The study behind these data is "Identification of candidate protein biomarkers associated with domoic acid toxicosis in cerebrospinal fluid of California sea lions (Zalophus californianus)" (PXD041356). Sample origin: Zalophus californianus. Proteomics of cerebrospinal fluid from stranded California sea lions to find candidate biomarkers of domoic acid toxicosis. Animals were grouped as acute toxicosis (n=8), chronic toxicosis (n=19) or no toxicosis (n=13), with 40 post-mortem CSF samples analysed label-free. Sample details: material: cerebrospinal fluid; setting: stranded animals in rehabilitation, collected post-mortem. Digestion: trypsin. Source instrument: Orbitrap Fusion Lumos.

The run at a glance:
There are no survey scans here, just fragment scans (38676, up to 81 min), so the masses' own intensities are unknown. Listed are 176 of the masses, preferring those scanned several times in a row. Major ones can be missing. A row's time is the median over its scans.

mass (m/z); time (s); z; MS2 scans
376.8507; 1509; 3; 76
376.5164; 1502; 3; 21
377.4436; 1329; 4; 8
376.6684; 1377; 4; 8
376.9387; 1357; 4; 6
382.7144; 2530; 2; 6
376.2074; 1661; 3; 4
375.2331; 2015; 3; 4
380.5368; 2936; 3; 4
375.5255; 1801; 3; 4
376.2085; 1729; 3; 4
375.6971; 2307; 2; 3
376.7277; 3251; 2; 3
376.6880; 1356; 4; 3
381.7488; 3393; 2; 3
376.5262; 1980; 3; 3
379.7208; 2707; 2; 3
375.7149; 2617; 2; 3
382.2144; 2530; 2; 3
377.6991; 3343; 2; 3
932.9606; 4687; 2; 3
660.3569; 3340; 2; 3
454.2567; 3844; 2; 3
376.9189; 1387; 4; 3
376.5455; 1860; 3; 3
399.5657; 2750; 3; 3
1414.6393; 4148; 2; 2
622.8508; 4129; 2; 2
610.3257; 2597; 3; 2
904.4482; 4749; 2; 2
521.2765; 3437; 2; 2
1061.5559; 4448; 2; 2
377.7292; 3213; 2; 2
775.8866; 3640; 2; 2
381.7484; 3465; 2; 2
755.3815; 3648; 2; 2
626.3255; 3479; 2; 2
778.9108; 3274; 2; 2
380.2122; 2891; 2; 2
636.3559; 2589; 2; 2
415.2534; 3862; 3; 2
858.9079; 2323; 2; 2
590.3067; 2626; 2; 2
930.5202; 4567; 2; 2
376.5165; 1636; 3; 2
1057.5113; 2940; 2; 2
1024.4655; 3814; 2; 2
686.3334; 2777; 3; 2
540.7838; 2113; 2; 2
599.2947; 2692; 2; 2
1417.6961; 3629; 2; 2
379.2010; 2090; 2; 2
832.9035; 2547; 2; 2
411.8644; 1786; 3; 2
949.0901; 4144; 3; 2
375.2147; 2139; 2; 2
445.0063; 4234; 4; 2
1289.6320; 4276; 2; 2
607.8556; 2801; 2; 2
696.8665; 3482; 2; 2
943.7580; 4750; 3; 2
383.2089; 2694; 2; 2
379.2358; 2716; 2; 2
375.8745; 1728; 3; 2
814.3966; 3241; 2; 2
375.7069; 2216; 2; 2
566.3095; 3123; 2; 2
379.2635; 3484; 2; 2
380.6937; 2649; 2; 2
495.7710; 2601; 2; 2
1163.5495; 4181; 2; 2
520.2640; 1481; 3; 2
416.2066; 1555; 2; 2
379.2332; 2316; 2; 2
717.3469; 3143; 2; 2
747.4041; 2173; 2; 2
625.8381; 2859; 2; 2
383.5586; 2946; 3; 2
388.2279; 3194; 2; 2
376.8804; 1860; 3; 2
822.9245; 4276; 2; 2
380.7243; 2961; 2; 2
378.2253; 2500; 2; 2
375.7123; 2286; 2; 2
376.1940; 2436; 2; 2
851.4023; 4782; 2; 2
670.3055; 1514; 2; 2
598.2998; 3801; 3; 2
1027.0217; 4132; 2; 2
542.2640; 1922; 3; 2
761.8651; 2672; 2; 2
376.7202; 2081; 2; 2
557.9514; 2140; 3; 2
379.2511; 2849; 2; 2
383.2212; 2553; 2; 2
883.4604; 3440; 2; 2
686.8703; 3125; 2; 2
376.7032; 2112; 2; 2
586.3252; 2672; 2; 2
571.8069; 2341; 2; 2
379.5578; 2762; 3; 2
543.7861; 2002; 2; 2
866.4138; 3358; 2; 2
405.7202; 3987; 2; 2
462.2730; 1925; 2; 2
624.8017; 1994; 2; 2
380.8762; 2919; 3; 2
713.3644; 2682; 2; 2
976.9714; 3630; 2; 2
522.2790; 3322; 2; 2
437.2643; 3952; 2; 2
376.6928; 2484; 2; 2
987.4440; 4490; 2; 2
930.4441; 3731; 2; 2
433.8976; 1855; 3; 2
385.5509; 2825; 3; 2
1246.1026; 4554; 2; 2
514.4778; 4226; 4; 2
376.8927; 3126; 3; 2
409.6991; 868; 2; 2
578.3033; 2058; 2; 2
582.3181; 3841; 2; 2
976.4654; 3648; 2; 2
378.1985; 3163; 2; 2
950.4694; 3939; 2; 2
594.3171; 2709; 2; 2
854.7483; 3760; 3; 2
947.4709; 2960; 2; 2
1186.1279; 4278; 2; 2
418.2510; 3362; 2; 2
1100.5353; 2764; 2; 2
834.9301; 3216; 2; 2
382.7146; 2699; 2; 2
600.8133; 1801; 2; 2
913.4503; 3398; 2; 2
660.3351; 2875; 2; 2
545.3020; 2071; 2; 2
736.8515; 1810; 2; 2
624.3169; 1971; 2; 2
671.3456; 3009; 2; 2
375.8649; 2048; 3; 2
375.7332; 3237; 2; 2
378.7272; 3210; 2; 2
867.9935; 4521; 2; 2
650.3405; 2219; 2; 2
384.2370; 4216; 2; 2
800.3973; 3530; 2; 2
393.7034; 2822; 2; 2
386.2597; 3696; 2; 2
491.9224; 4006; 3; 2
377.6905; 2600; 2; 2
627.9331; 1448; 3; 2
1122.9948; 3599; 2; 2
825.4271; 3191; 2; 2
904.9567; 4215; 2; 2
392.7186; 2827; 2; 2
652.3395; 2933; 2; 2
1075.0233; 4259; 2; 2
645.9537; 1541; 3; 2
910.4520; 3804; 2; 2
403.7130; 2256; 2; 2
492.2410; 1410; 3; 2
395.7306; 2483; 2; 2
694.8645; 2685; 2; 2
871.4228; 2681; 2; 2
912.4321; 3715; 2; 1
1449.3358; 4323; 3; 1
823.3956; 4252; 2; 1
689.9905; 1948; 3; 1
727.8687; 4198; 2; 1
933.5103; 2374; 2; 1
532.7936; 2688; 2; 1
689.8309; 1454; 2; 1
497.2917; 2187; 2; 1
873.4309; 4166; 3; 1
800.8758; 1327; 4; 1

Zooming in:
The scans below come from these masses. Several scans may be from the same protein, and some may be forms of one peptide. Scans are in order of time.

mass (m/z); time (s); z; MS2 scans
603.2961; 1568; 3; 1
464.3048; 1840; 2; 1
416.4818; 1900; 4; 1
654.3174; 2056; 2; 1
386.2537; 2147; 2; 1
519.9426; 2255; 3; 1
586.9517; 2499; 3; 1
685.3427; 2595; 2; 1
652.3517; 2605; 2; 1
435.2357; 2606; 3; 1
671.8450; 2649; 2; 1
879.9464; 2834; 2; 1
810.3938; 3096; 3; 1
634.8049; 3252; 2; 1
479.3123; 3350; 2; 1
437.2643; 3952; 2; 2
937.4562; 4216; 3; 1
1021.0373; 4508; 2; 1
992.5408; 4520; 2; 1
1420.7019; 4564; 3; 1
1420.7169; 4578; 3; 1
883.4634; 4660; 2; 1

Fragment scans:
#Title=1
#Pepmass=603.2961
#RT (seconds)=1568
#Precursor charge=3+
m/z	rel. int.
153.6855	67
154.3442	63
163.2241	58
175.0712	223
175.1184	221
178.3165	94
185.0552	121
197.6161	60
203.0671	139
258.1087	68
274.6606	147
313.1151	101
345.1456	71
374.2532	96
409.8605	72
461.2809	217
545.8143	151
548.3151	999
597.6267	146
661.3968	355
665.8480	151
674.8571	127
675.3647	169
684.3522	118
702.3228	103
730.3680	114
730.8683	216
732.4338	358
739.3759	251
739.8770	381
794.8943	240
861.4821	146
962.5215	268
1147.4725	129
Call: DSQEEEKTEALSSAKR, confident, 99%
Labelled peaks:
175.0712  a2
175.1184  y1
185.0552  b2-H2O
203.0671  b2
258.1087  internal-QE
274.6606  y5++
313.1151  b3-H2O
374.2532  y3
461.2809  y4
545.8143  y10++
548.3151  y5
661.3968  y6
665.8480  y12-H2O++
674.8571  y12++
675.3647  y12++ M+1
730.3680  y13-H2O++
730.8683  y13-NH3++
732.4338  y7
739.3759  y13++
739.8770  y13++ M+1
794.8943  y14-NH3++
861.4821  y8
962.5215  y9
1147.4725  b10

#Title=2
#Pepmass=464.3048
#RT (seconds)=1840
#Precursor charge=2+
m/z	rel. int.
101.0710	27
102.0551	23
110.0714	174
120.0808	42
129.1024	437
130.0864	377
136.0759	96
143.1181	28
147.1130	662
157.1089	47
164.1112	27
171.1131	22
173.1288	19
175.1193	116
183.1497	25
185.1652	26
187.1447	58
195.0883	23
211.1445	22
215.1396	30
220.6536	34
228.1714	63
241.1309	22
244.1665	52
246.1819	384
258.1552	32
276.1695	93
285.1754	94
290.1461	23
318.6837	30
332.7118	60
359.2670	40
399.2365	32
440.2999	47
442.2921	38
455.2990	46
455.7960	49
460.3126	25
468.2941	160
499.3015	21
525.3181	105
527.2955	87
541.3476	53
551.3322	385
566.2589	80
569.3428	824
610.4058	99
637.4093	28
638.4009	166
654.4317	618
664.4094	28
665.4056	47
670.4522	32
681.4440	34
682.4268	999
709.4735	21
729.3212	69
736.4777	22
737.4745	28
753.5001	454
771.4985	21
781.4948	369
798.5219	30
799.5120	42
Call: RTPITIVK, confident, 99%
Labelled peaks:
129.1024  y1-H2O
130.0864  y1-NH3
147.1130  y1
183.1497  internal-PI-CO
187.1447  internal-IT-CO
211.1445  internal-PI
215.1396  internal-IT
228.1714  y2-H2O
241.1309  b2-NH3
246.1819  y2
258.1552  b2
276.1695  b5-H2O++
285.1754  b5++
332.7118  b6-H2O++
359.2670  y3
440.2999  a4
455.2990  parent-H2O++
455.7960  parent-NH3++
460.3126  y4
468.2941  b4
541.3476  a5
551.3322  b5-H2O
569.3428  b5
654.4317  a6
664.4094  b6-H2O
665.4056  b6-NH3
670.4522  y6
682.4268  b6
753.5001  a7
771.4985  y7
781.4948  b7
Likely co-fragmented peptide: RIEQHYFEDR, charge 3, m/z 464.89; its peaks: y1 175.1193, y2 290.1461, b3 399.2365, b4 527.2955, y4 566.2589, y5 729.3212

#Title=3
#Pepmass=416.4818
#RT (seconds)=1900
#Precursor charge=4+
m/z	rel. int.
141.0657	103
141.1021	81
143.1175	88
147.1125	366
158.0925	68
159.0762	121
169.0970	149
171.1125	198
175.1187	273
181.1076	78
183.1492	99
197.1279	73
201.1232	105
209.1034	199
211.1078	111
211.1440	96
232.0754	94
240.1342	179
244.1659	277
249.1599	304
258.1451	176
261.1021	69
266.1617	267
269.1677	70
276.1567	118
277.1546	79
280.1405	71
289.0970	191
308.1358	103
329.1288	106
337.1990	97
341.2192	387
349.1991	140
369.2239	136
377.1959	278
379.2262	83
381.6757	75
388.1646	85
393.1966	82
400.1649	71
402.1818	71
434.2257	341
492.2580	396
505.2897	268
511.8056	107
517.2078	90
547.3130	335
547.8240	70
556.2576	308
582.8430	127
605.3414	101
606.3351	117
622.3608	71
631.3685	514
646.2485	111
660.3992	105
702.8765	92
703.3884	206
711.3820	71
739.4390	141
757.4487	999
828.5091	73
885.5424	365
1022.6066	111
Call: IGAC[Carbamidomethyl]PAAHKPLLGTEK, confident, 99%
Labelled peaks:
141.0657  internal-GT-H2O
141.1021  internal-PA-CO
143.1175  a2
147.1125  y1
159.0762  internal-GT
169.0970  internal-PA
171.1125  b2
183.1492  internal-PL-CO
209.1034  y4-NH3++
211.1440  internal-PL
232.0754  internal-AC[Carbamidomethyl]
240.1342  internal-PAA
258.1451  y2-H2O
266.1617  internal-HK
276.1567  y2
280.1405  internal-AAH
289.0970  internal-GAC[Carbamidomethyl]
329.1288  internal-AC[Carbamidomethyl]P
337.1990  internal-AHK
377.1959  internal-PAAH
379.2262  y7++
400.1649  internal-AC[Carbamidomethyl]PA
402.1818  b4
434.2257  y4
505.2897  internal-PAAHK
511.8056  y9++
547.3130  y5
582.8430  y11++
606.3351  b12-H2O++
622.3608  y12-H2O++
631.3685  y12++
660.3992  y6
702.8765  y13-NH3++
711.3820  y13++
739.4390  y7-H2O
757.4487  y7
885.5424  y8
1022.6066  y9

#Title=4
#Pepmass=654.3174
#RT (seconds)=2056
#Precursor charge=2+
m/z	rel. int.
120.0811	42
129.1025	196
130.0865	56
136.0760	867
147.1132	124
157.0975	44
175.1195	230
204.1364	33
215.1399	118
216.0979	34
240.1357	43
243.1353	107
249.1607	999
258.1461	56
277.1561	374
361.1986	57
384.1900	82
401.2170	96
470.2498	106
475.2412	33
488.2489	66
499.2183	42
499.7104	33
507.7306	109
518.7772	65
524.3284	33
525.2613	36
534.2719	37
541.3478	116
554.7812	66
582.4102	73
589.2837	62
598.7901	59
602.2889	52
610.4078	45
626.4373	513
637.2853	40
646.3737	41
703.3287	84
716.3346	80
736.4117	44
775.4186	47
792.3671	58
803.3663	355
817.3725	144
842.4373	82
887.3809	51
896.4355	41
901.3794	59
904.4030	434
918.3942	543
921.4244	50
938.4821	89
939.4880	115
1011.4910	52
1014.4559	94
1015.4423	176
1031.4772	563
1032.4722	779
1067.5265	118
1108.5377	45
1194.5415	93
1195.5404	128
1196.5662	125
Call: IYIDSNNSPER, confident, 99%
Labelled peaks:
136.0760  imm. Y
175.1195  y1
249.1607  a2
277.1561  b2
384.1900  y3-NH3
401.2170  y3
488.2489  y4
507.7306  y9-NH3++
602.2889  y5
716.3346  y6
803.3663  y7
918.3942  y8
1014.4559  y9-NH3
1031.4772  y9
1194.5415  y10
1195.5404  y10 M+1

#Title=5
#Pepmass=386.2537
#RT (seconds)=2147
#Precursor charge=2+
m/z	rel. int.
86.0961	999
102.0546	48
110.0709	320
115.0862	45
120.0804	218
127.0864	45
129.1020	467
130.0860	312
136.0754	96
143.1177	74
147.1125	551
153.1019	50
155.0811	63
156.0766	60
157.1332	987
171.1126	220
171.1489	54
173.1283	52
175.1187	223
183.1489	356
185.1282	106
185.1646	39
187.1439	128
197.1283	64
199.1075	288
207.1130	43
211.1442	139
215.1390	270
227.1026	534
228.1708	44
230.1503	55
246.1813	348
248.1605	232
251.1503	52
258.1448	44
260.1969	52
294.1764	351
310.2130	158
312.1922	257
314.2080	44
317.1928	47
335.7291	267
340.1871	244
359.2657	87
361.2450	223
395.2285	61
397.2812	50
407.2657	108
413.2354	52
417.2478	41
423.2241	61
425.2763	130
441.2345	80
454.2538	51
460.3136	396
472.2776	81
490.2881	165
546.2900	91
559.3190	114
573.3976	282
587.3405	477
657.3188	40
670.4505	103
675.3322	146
Relative to scan 2, this peptide measures about 156.10 Da lighter. The peaks in common include scan 2's y1, y2, y3, y4 and y6. Moved by the same mass: that scan's b4 to 312.1922 (b3 here), b5 to 413.2354 (b4 here).
Call: TPITIVK, confident, 99%
Labelled peaks:
86.0961  imm. L/I
129.1020  y1-H2O
130.0860  y1-NH3
147.1125  y1
171.1126  a2
199.1075  b2
228.1708  y2-H2O
246.1813  y2
312.1922  b3
314.2080  internal-TIV
335.7291  y6++
359.2657  y3
395.2285  b4-H2O
413.2354  b4
425.2763  internal-PITI
460.3136  y4
573.3976  y5
670.4505  y6

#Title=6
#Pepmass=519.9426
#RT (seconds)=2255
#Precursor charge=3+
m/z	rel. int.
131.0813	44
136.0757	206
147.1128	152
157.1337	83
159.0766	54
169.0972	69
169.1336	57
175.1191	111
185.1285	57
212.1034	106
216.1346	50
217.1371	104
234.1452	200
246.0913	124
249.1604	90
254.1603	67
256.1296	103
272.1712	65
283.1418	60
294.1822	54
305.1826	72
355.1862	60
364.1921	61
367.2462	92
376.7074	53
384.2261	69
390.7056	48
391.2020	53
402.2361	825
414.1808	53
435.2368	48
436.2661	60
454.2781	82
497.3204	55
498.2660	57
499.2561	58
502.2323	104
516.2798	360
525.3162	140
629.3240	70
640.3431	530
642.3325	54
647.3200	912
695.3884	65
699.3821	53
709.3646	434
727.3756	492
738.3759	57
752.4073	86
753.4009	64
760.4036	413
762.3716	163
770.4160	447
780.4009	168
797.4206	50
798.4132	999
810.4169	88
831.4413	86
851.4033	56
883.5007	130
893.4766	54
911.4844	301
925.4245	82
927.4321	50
Call: RPISADSAIMNPASK, confident, 99%
Labelled peaks:
131.0813  internal-SA-CO
147.1128  y1
157.1337  internal-AI-CO
159.0766  internal-SA
169.0972  internal-PA
175.1191  b3-H2O++
185.1285  internal-AI
212.1034  internal-NP
216.1346  y2-H2O
234.1452  y2
246.0913  internal-MN
254.1603  b2
256.1296  internal-PAS
283.1418  internal-NPA
305.1826  y3
355.1862  b7-H2O++
364.1921  b7++
367.2462  b3
384.2261  y4-H2O
390.7056  b8-H2O++
402.2361  y4
414.1808  internal-MNPA
436.2661  b4-H2O
454.2781  b4
497.3204  a5
498.2660  y5-H2O
499.2561  y5-NH3
516.2798  y5
525.3162  b5
640.3431  b6
647.3200  y6
699.3821  a7
709.3646  b7-H2O
727.3756  b7
760.4036  y7
770.4160  a8
780.4009  b8-H2O
798.4132  b8
831.4413  y8

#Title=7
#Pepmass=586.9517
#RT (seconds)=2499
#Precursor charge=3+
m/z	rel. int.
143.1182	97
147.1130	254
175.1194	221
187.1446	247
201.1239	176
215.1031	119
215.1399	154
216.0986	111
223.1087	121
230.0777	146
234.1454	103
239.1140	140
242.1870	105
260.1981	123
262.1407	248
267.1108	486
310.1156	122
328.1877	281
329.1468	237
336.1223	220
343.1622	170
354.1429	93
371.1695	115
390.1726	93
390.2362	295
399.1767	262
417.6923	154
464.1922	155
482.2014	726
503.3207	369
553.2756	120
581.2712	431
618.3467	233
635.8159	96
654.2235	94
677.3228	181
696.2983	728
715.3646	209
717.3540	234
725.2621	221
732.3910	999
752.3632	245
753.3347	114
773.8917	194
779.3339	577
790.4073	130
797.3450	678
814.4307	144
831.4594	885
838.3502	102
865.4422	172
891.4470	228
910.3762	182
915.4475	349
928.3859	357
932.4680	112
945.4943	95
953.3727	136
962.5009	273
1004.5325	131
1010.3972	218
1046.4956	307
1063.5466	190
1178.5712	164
Call: HESQVDTMVNDLKDK, confident, 99%
Labelled peaks:
147.1130  y1
215.1031  internal-VD
216.0986  internal-SQ
230.0777  internal-ND
239.1140  a2
242.1870  internal-LK
262.1407  y2
267.1108  b2
329.1468  internal-VND
343.1622  internal-QVD
354.1429  b3
390.1726  b7-H2O++
390.2362  y3
399.1767  b7++
464.1922  b4-H2O
482.2014  b4
503.3207  y4
553.2756  a5
581.2712  b5
618.3467  y5
696.2983  b6
715.3646  y6-NH3
732.3910  y6
779.3339  b7-H2O
797.3450  b7
814.4307  y7-NH3
831.4594  y7
910.3762  b8-H2O
928.3859  b8
962.5009  y8
1063.5466  y9
1178.5712  y10

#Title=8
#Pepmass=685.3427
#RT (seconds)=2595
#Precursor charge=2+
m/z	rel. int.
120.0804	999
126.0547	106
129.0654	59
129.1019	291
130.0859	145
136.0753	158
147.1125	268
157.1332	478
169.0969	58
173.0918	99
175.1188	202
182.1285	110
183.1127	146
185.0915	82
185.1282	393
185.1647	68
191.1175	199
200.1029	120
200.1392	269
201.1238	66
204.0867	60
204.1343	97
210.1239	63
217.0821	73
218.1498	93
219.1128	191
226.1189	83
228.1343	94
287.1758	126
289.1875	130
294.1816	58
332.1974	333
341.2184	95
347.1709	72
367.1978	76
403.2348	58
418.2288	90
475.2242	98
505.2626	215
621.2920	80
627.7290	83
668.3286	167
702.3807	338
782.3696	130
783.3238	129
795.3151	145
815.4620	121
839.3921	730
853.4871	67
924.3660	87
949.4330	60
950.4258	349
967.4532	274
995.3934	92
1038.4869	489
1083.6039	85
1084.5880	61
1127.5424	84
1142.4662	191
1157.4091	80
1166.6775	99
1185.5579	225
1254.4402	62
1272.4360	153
Call: ALFAQGNYSEAAK, confident, 99%
Labelled peaks:
120.0804  imm. F
129.1019  y1-H2O
130.0859  y1-NH3
136.0753  imm. Y
147.1125  y1
157.1332  a2
185.1282  b2
191.1175  internal-FA-CO
200.1029  internal-AQ
200.1392  y2-H2O
201.1238  y2-NH3
217.0821  internal-SE
218.1498  y2
219.1128  internal-FA
289.1875  y3
332.1974  b3
347.1709  internal-FAQ
403.2348  b4
418.2288  y4
475.2242  y9-H2O++
505.2626  y5
668.3286  y6
782.3696  y7
839.3921  y8
949.4330  y9-H2O
950.4258  y9-NH3
967.4532  y9
1038.4869  y10
1185.5579  y11

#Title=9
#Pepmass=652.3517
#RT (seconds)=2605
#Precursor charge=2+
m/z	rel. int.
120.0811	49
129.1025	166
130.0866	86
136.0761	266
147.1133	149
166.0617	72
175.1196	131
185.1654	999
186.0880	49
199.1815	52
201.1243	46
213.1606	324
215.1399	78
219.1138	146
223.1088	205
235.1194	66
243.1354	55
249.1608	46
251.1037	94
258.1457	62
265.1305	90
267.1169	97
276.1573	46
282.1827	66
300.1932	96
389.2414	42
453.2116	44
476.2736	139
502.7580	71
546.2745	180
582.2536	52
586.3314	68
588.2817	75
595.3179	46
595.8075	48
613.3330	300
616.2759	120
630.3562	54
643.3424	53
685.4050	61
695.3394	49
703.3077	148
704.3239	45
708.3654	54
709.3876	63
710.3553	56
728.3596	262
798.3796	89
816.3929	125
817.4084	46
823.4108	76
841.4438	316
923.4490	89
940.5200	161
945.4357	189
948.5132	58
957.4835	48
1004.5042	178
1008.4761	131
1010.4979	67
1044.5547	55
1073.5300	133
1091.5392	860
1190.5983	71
Call: LVSYLDHSLEK, confident, 99%
Labelled peaks:
129.1025  y1-H2O
130.0866  y1-NH3
136.0761  imm. Y
147.1133  y1
185.1654  a2
201.1243  internal-SL
213.1606  b2
215.1399  internal-LE-CO
223.1088  internal-SY-CO
243.1354  internal-LE
251.1037  internal-SY
258.1457  y2-H2O
276.1573  y2
282.1827  b3-H2O
300.1932  b3
389.2414  y3
453.2116  internal-LDHS
476.2736  y4
502.7580  y8++
546.2745  y9++
595.3179  y5-H2O
595.8075  y10++
613.3330  y5
643.3424  parent-H2O++
710.3553  y6-H2O
728.3596  y6
841.4438  y7
1004.5042  y8
1073.5300  y9-H2O
1091.5392  y9

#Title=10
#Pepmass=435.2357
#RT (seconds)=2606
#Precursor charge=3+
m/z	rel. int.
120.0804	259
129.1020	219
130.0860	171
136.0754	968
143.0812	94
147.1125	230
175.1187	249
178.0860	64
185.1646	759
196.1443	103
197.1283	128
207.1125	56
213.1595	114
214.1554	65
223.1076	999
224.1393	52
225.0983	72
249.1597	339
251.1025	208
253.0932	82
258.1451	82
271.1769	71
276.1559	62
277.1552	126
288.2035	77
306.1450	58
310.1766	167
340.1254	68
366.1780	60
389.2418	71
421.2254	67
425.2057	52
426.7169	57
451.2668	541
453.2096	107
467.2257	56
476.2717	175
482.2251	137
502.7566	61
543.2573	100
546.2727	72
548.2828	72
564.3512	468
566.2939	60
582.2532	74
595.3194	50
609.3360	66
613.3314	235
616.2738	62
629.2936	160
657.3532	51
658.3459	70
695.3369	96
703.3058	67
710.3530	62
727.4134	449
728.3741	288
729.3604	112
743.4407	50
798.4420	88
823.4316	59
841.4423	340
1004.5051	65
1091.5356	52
The same neutral mass as scan 9, at another charge and at about the same time. Recurring here: scan 9's y3, y4, y5, y7, y8, y8++, y9 and y9++.
Call: LVSYLDHSLEK, confident, 99%
Labelled peaks:
129.1020  y1-H2O
130.0860  y1-NH3
136.0754  imm. Y
147.1125  y1
185.1646  a2
213.1595  b2
258.1451  y2-H2O
276.1559  y2
340.1254  internal-DHS
366.1780  internal-LDH
389.2418  y3
421.2254  y7++
453.2096  internal-LDHS
467.2257  internal-HSLE
476.2717  y4
502.7566  y8++
546.2727  y9++
595.3194  y5-H2O
613.3314  y5
710.3530  y6-H2O
823.4316  y7-H2O
841.4423  y7
1004.5051  y8
1091.5356  y9

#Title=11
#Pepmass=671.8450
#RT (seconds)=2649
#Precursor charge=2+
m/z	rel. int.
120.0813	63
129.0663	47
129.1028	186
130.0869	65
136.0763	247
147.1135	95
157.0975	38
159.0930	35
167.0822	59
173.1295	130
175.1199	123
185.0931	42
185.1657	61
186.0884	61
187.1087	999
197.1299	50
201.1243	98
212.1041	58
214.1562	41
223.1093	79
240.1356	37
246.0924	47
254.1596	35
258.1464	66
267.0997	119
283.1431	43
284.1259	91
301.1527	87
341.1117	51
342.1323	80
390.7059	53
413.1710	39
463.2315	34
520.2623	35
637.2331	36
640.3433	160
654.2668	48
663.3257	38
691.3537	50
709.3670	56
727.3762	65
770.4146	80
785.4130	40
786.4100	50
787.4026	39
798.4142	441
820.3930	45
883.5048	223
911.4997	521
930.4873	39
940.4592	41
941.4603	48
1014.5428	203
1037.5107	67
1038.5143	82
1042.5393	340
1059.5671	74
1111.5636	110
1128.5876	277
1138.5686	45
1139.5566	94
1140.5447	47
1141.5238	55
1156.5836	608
Relative to scan 6, the neutral mass is about 215.13 Da lighter. Shared peaks include that scan's b2, b6, b7 and b8. Shifted by that mass: that scan's y4 to 187.1087 (y2 here), y5 to 301.1527 (y3 here).
Call: RPISADSAIMNPA, confident, 99%
Labelled peaks:
173.1295  internal-IS-CO
187.1087  y2
201.1243  internal-IS
212.1041  internal-NP
246.0924  internal-MN
254.1596  b2
283.1431  y3-H2O
284.1259  y3-NH3
301.1527  y3
390.7059  b8-H2O++
640.3433  b6
709.3670  b7-H2O
727.3762  b7
770.4146  a8
798.4142  b8
883.5048  a9
911.4997  b9
1014.5428  a10
1042.5393  b10
1128.5876  a11
1138.5686  b11-H2O
1139.5566  b11-NH3
1156.5836  b11

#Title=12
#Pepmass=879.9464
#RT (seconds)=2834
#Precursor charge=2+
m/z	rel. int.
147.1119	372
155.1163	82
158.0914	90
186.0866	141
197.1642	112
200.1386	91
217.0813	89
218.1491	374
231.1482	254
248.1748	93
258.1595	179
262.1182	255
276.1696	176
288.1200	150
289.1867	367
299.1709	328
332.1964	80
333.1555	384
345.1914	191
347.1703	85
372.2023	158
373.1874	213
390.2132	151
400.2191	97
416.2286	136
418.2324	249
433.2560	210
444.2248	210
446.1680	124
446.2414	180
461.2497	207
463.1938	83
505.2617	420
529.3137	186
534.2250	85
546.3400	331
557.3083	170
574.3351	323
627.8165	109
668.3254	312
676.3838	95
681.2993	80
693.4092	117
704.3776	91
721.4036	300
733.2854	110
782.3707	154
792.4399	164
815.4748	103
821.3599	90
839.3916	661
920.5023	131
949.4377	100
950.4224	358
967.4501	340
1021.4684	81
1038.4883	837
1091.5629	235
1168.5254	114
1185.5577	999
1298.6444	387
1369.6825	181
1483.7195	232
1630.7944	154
Against scan 8, the neutral mass is about 389.21 Da heavier. The peaks in common include scan 8's y4, y5, y6, y7, y8, y9, y10 and y11. Moved by the same mass: scan 8's b2 to 574.3351 (b5 here), b3 to 721.4036 (b6 here), b4 to 792.4399 (b7 here).
Call: KFNALFAQGNYSEAAK, confident, 99%
Labelled peaks:
147.1119  y1
158.0914  internal-NA-CO
186.0866  internal-NA
200.1386  y2-H2O
217.0813  internal-SE
218.1491  y2
248.1748  a2
258.1595  b2-H2O
262.1182  internal-FN
276.1696  b2
288.1200  internal-SEA
289.1867  y3
299.1709  internal-NAL
332.1964  internal-ALF
333.1555  internal-FNA
347.1703  internal-FAQ
372.2023  b3-H2O
373.1874  b3-NH3
390.2132  b3
400.2191  y4-H2O
418.2324  y4
433.2560  a4
444.2248  b4-NH3
446.2414  internal-FNAL
461.2497  b4
463.1938  internal-QGNY
505.2617  y5
546.3400  a5
557.3083  b5-NH3
574.3351  b5
627.8165  b11++
668.3254  y6
693.4092  a6
704.3776  b6-NH3
721.4036  b6
782.3707  y7
792.4399  b7
839.3916  y8
920.5023  b8
949.4377  y9-H2O
950.4224  y9-NH3
967.4501  y9
1021.4684  y10-NH3
1038.4883  y10
1091.5629  b10
1168.5254  y11-NH3
1185.5577  y11
1298.6444  y12
1369.6825  y13
1483.7195  y14
1630.7944  y15

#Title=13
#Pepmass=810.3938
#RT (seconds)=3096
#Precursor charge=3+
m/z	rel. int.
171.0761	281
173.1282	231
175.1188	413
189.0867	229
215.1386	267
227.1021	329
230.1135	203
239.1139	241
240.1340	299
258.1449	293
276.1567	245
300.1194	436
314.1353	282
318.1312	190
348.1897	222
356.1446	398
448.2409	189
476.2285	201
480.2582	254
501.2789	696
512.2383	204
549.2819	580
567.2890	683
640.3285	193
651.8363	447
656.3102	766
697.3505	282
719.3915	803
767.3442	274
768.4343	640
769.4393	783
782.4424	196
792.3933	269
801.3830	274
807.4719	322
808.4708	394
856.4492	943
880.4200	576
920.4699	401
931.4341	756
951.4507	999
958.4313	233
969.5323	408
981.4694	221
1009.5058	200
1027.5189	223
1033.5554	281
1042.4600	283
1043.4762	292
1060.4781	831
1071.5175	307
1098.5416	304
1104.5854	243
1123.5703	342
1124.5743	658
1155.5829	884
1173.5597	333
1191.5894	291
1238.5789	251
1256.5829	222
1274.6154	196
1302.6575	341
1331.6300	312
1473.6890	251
Call: HTQLSPTDAFGTIEFQGGGHSNK, confident, 99%
Labelled peaks:
239.1139  b2
314.1353  internal-PTD
348.1897  y3
476.2285  b9++
480.2582  b4
549.2819  b5-H2O
567.2890  b5
656.3102  y7
767.3442  y8-NH3
880.4200  b8
931.4341  y9
951.4507  b9
1042.4600  y10-H2O
1060.4781  y10
1173.5597  y11
1238.5789  b12-H2O
1256.5829  b12
1274.6154  y12
1331.6300  y13
Likely co-fragmented peptide: VVSAAIATASSASGEPEEPAVPSAAR, charge 3, m/z 809.08; its peaks: y1 175.1188, y5 501.2789, y8 768.4343, y11 1123.5703, b15 1302.6575

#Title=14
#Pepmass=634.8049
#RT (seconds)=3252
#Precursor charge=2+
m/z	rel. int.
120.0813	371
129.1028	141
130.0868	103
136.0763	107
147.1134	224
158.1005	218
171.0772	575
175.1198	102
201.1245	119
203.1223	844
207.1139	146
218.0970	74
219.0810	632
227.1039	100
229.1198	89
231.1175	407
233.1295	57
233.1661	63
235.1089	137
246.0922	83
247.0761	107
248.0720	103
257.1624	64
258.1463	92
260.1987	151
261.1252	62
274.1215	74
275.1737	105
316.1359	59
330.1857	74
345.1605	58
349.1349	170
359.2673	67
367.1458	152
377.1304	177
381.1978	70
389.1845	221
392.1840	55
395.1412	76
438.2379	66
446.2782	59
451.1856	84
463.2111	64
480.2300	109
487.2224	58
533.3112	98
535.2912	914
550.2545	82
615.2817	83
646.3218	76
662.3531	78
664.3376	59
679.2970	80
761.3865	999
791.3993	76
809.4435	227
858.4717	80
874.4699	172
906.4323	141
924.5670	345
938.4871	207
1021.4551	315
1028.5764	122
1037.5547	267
Call: C[Carbamidomethyl]SFLPEPYQK, confident, 99%
Labelled peaks:
120.0813  imm. F
129.1028  y1-H2O
130.0868  y1-NH3
136.0763  imm. Y
147.1134  y1
248.0720  b2
257.1624  y2-H2O
258.1463  y2-NH3
275.1737  y2
367.1458  a3
377.1304  b3-H2O
381.1978  y6++
389.1845  internal-PYQ
395.1412  b3
438.2379  y3
487.2224  internal-PEPY
535.2912  y4
615.2817  internal-PEPYQ
646.3218  y5-H2O
664.3376  y5
761.3865  y6
874.4699  y7

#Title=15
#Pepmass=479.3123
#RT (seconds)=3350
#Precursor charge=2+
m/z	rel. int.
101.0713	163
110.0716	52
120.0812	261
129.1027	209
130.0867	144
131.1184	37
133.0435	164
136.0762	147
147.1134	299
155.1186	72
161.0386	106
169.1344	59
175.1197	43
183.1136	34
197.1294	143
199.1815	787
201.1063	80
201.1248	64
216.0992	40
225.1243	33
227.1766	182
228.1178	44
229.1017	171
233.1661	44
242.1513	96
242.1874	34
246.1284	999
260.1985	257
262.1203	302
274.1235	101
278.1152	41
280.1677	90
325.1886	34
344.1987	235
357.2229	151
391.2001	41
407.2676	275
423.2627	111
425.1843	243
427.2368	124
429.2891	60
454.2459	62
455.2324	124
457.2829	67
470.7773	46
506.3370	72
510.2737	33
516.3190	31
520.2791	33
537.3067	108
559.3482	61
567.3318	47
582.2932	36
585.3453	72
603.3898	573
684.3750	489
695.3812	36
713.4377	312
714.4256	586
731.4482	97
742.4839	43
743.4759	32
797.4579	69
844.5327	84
Call: IIQPVFLK, confident, 99%
Labelled peaks:
101.0713  imm. Q
120.0812  imm. F
129.1027  y1-H2O
130.0867  y1-NH3
147.1134  y1
199.1815  a2
227.1766  b2
242.1874  y2-H2O
260.1985  y2
325.1886  internal-QPV
344.1987  internal-PVF
407.2676  y3
457.2829  internal-PVFL
506.3370  y4
603.3898  y5
714.4256  y6-NH3
731.4482  y6
844.5327  y7
Likely co-fragmented peptide: C[Carbamidomethyl]IFNYLK, charge 2, m/z 479.25; its peaks: b2 274.1235, y3 423.2627, y4 537.3067, y5 684.3750, y6 797.4579

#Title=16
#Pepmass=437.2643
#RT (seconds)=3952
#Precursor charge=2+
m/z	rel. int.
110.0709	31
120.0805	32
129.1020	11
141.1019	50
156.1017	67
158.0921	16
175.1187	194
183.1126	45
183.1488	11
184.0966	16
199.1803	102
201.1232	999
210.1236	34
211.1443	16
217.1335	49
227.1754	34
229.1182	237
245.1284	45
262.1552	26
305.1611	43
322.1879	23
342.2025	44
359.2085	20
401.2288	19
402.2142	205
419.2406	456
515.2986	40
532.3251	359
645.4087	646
Call: DIILPFR, confident, 98%
Labelled peaks:
120.0805  imm. F
158.0921  y1-NH3
175.1187  y1
183.1488  internal-LP-CO
199.1803  internal-II-CO
201.1232  a2
211.1443  internal-LP
217.1335  internal-PF-CO
227.1754  internal-II
229.1182  b2
245.1284  internal-PF
305.1611  y2-NH3
322.1879  y2
342.2025  b3
401.2288  y3-H2O
402.2142  y3-NH3
419.2406  y3
515.2986  y4-NH3
532.3251  y4
645.4087  y5

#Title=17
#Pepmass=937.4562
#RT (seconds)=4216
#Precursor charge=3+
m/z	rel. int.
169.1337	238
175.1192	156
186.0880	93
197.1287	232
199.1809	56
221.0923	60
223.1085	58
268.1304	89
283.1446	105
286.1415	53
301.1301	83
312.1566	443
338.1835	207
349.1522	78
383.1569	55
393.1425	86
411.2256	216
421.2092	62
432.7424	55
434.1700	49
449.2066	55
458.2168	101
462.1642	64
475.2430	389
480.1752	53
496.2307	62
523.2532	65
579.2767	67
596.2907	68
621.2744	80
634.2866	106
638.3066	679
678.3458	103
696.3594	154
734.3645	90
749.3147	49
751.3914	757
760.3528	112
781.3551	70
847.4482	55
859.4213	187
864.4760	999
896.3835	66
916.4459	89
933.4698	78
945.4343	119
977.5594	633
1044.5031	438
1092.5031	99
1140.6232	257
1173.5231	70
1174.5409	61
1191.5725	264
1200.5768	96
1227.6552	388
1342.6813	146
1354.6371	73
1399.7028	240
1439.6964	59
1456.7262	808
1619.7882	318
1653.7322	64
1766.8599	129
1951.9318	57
Call: VPVDPSTYGQFYGGDSYIILYHYR, probable, 90%; else PVVDPSTYGQFYGGDSYIILYHYR, unlikely, 5%
Labelled peaks, assuming the first:
169.1337  a2
175.1192  y1
186.0880  internal-GQ
197.1287  b2
221.0923  internal-YG
268.1304  internal-PST-H2O
286.1415  internal-PST
301.1301  internal-YH
312.1566  internal-PVD
338.1835  y2
349.1522  internal-YGQ
393.1425  internal-YGGD
411.2256  b4
432.7424  y6++
449.2066  internal-PSTY
458.2168  y3-NH3
475.2430  y3
621.2744  y4-NH3
634.2866  internal-PSTYGQ
638.3066  y4
678.3458  b7-H2O
696.3594  b7
734.3645  y5-NH3
751.3914  y5
847.4482  y6-NH3
859.4213  b8
864.4760  y6
916.4459  b9
977.5594  y7
1044.5031  b10
1140.6232  y8
1174.5409  b11-NH3
1191.5725  b11
1200.5768  y20++
1227.6552  y9
1342.6813  y10
1354.6371  b12
1399.7028  y11
1439.6964  y12-NH3
1456.7262  y12
1619.7882  y13
1766.8599  y14
1951.9318  y16

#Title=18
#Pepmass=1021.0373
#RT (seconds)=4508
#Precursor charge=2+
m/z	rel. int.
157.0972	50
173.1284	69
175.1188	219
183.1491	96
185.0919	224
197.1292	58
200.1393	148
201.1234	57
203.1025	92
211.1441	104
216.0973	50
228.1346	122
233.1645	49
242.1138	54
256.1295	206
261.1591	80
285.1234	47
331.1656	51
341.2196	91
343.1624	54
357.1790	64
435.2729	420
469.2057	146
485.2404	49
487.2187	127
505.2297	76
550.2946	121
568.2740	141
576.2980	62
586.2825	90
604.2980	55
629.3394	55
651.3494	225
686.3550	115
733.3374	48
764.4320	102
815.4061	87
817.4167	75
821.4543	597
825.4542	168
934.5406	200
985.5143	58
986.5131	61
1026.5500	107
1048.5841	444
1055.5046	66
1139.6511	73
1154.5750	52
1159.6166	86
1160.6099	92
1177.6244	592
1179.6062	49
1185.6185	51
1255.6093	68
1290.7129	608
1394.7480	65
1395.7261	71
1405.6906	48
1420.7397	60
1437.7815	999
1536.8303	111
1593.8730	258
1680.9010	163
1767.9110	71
Call: TTASSGVFLENLGITDFIR, confident, 99%
Labelled peaks:
157.0972  internal-GV
175.1188  y1
185.0919  b2-H2O
200.1393  internal-NL-CO
203.1025  b2
228.1346  internal-NL
233.1645  internal-FL-CO
256.1295  b3-H2O
261.1591  internal-FL
343.1624  b4-H2O
357.1790  internal-LEN
435.2729  y3
487.2187  b6-H2O
505.2297  b6
550.2946  y4
576.2980  a7
586.2825  b7-H2O
604.2980  b7
651.3494  y5
764.4320  y6
821.4543  y7
934.5406  y8
1048.5841  y9
1159.6166  y10-H2O
1160.6099  y10-NH3
1177.6244  y10
1290.7129  y11
1420.7397  y12-NH3
1437.7815  y12
1536.8303  y13
1593.8730  y14
1680.9010  y15
1767.9110  y16

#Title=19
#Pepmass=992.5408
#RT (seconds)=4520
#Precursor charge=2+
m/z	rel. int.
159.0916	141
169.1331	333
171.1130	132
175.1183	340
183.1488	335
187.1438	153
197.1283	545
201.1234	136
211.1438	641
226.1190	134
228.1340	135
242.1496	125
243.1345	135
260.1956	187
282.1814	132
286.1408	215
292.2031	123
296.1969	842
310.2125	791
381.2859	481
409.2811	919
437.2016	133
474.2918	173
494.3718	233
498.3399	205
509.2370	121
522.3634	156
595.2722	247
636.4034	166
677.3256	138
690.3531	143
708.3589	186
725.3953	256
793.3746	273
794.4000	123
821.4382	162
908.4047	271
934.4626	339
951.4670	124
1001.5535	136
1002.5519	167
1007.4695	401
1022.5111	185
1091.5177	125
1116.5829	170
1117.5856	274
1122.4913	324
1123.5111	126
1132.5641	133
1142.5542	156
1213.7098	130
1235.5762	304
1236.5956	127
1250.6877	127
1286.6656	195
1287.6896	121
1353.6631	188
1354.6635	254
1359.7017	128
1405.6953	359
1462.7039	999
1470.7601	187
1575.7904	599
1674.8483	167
Call: LPVVIGGLLDVDCSEDVIK, confident, 99%
Labelled peaks:
169.1331  internal-PV-CO
171.1130  internal-IG
183.1488  a2
197.1283  internal-PV
211.1438  b2
228.1340  internal-IGG
260.1956  y2
292.2031  b3-H2O
296.1969  internal-PVV
310.2125  b3
381.2859  a4
409.2811  b4
474.2918  y4
494.3718  a5
522.3634  b5
636.4034  b7
793.3746  y7
908.4047  y8
1007.4695  y9
1122.4913  y10
1235.5762  y11
1405.6953  y13
1462.7039  y14
1575.7904  y15
1674.8483  y16

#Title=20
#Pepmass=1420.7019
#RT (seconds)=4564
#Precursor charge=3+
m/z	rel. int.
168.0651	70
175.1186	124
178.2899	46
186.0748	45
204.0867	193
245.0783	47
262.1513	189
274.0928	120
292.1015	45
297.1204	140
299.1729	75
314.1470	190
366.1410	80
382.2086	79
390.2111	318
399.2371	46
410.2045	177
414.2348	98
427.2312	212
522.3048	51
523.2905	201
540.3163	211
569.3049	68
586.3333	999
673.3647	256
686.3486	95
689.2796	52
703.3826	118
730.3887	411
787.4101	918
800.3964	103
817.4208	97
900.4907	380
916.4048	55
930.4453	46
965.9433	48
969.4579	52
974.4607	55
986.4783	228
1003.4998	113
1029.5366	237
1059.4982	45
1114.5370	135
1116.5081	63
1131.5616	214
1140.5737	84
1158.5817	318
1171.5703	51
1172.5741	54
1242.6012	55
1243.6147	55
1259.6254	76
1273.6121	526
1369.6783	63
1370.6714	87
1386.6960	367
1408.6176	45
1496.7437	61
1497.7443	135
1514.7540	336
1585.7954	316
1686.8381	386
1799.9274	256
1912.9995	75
Call: QGQIIYNWQGAQSTQDEVAASAILTAQLDEELGGSPVQSR isolated at M+1, probable, 95%
Labelled peaks:
175.1186  y1
245.0783  internal-DE
262.1513  y2
297.1204  b3-NH3
299.1729  internal-GQI
314.1470  b3
390.2111  y3
399.2371  a4
410.2045  b4-NH3
414.2348  internal-LTAQ
427.2312  b4
522.3048  b5-H2O
523.2905  b5-NH3
540.3163  b5
569.3049  y5-NH3
586.3333  y5
673.3647  y6
686.3486  b6-NH3
703.3826  b6
730.3887  y7
787.4101  y8
800.3964  b7-NH3
817.4208  b7
900.4907  y9
986.4783  b8-NH3
1003.4998  b8
1029.5366  y10
1114.5370  b9-NH3
1131.5616  b9
1140.5737  y11-H2O
1158.5817  y11
1171.5703  b10-NH3
1172.5741  b10-NH3 M+1
1242.6012  b11-NH3
1243.6147  b11-NH3 M+1
1259.6254  b11
1273.6121  y12
1369.6783  b12-H2O
1370.6714  b12-NH3
1386.6960  y13
1496.7437  y14-H2O
1497.7443  y14-NH3
1514.7540  y14
1585.7954  y15
1686.8381  y16
1799.9274  y17
1912.9995  y18

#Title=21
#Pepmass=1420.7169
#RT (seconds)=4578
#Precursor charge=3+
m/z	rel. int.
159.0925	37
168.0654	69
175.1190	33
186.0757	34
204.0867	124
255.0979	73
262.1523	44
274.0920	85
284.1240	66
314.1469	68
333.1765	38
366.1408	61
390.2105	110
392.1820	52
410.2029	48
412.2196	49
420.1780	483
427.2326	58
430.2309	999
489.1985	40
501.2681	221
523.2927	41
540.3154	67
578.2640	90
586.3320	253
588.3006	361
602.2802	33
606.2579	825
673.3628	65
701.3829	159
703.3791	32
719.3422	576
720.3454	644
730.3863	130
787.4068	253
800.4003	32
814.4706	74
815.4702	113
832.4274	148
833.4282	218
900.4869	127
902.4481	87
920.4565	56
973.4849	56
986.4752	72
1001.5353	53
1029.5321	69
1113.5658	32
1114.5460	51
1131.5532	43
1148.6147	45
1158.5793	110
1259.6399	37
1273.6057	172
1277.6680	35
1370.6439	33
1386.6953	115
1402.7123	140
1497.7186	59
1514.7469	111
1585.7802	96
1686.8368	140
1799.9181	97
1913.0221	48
Call: QGQIIYNWQGAQSTQDEVAASAILTAQLDEELGGSPVQSR isolated at M+1, probable, 85%
Labelled peaks:
159.0925  imm. W
175.1190  y1
262.1523  y2
314.1469  b3
390.2105  y3
410.2029  b4-NH3
412.2196  internal-SPVQ
427.2326  b4
523.2927  b5-NH3
540.3154  b5
586.3320  y5
673.3628  y6
703.3791  b6
730.3863  y7
787.4068  y8
800.4003  b7-NH3
900.4869  y9
986.4752  b8-NH3
1029.5321  y10
1114.5460  b9-NH3
1131.5532  b9
1158.5793  y11
1273.6057  y12
1370.6439  b12-NH3
1386.6953  y13
1497.7186  y14-NH3
1514.7469  y14
1585.7802  y15
1686.8368  y16
1799.9181  y17
1913.0221  y18

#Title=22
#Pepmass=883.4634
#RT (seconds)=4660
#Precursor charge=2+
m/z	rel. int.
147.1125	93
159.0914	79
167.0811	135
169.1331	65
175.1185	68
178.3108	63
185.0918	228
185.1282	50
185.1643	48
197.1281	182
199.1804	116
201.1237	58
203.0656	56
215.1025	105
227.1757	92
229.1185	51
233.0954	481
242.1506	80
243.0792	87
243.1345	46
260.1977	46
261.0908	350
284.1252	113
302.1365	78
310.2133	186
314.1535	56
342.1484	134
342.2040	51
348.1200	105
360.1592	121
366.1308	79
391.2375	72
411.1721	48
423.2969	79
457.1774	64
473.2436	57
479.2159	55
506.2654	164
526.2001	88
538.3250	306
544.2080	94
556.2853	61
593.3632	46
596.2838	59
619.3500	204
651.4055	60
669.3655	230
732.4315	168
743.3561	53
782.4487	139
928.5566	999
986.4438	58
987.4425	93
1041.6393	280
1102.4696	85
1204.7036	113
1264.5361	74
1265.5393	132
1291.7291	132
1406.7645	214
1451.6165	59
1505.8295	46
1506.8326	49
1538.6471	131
Call: EMVDSYLPVILDMIK, confident, 99%
Labelled peaks:
147.1125  y1
169.1331  internal-PV-CO
197.1281  internal-PV
199.1804  internal-IL-CO
201.1237  internal-LD-CO
203.0656  internal-DS
215.1025  internal-VD
227.1757  internal-IL
229.1185  internal-LD
233.0954  a2
243.0792  b2-H2O
260.1977  y2
261.0908  b2
284.1252  internal-VDS-H2O
302.1365  internal-VDS
310.2133  internal-LPV
342.1484  b3-H2O
342.2040  internal-ILD
348.1200  internal-DSY-H2O
360.1592  b3
366.1308  internal-DSY
391.2375  y3
423.2969  internal-LPVI
457.1774  b4-H2O
473.2436  internal-ILDM
479.2159  internal-DSYL
506.2654  y4
538.3250  internal-PVILD
544.2080  b5-H2O
619.3500  y5
669.3655  internal-PVILDM
732.4315  y6
928.5566  y8
1041.6393  y9
1204.7036  y10
1291.7291  y11
1406.7645  y12
1505.8295  y13
1506.8326  y13 M+1

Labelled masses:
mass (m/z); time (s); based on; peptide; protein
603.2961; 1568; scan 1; DSQEEEKTEALSSAKR; GSN
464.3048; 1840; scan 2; RTPITIVK; GSN
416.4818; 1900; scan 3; IGAC[Carbamidomethyl]PAAHKPLLGTEK; Prosaposin (A0A6J2CXT6)
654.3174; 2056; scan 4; IYIDSNNSPER; a variant or close relative of CLTC
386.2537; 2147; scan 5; TPITIVK; GSN
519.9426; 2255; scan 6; RPISADSAIMNPASK; CLTC
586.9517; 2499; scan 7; HESQVDTMVNDLKDK; REEP5
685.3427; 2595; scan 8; ALFAQGNYSEAAK; CLTC
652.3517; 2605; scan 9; LVSYLDHSLEK; Prosaposin (A0A6J2CXT6)
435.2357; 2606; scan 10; LVSYLDHSLEK; Prosaposin (A0A6J2CXT6)
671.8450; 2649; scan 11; RPISADSAIMNPA; CLTC
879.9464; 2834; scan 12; KFNALFAQGNYSEAAK; CLTC
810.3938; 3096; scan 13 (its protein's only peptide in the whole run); HTQLSPTDAFGTIEFQGGGHSNK; TRPM3 (rests on one peptide)
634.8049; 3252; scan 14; C[Carbamidomethyl]SFLPEPYQK; Prosaposin (A0A6J2CXT6)
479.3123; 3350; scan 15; IIQPVFLK; REEP5
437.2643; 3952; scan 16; DIILPFR; AP2M1
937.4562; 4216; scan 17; VPVDPSTYGQFYGGDSYIILYHYR; GSN
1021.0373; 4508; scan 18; TTASSGVFLENLGITDFIR; CNTNAP4
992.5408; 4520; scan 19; LPVVIGGLLDVDCSEDVIK; CLTC
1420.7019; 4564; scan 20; QGQIIYNWQGAQSTQDEVAASAILTAQLDEELGGSPVQSR isolated at M+1; GSN
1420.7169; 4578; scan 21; QGQIIYNWQGAQSTQDEVAASAILTAQLDEELGGSPVQSR isolated at M+1; GSN
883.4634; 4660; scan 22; EMVDSYLPVILDMIK; Prosaposin (A0A6J2CXT6)

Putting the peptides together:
- Scans 1, 2, 5, 17, 20 and 21: 5 peptides of Gelsolin (GSN, A0A6P9FCQ6). These scans cover residues 453-476, 481-520, 709-724 and 736-743 of its 777 residues.
- Scans 3, 9, 10, 14 and 22: 4 peptides of Prosaposin (LOC113921867, A0A6J2CXT6). These scans cover residues 108-122, 418-428, 443-452 and 482-497 of its 527 residues.
- Scans 4, 6, 8, 11, 12 and 19: 6 peptides of Clathrin heavy chain (CLTC, A0A6J2FLB4) or of its close relatives.
- Scans 7 and 15: 2 peptides of Receptor expression-enhancing protein (REEP5, A0A6J2E5L2). These scans cover residues 140-162 of its 189 residues.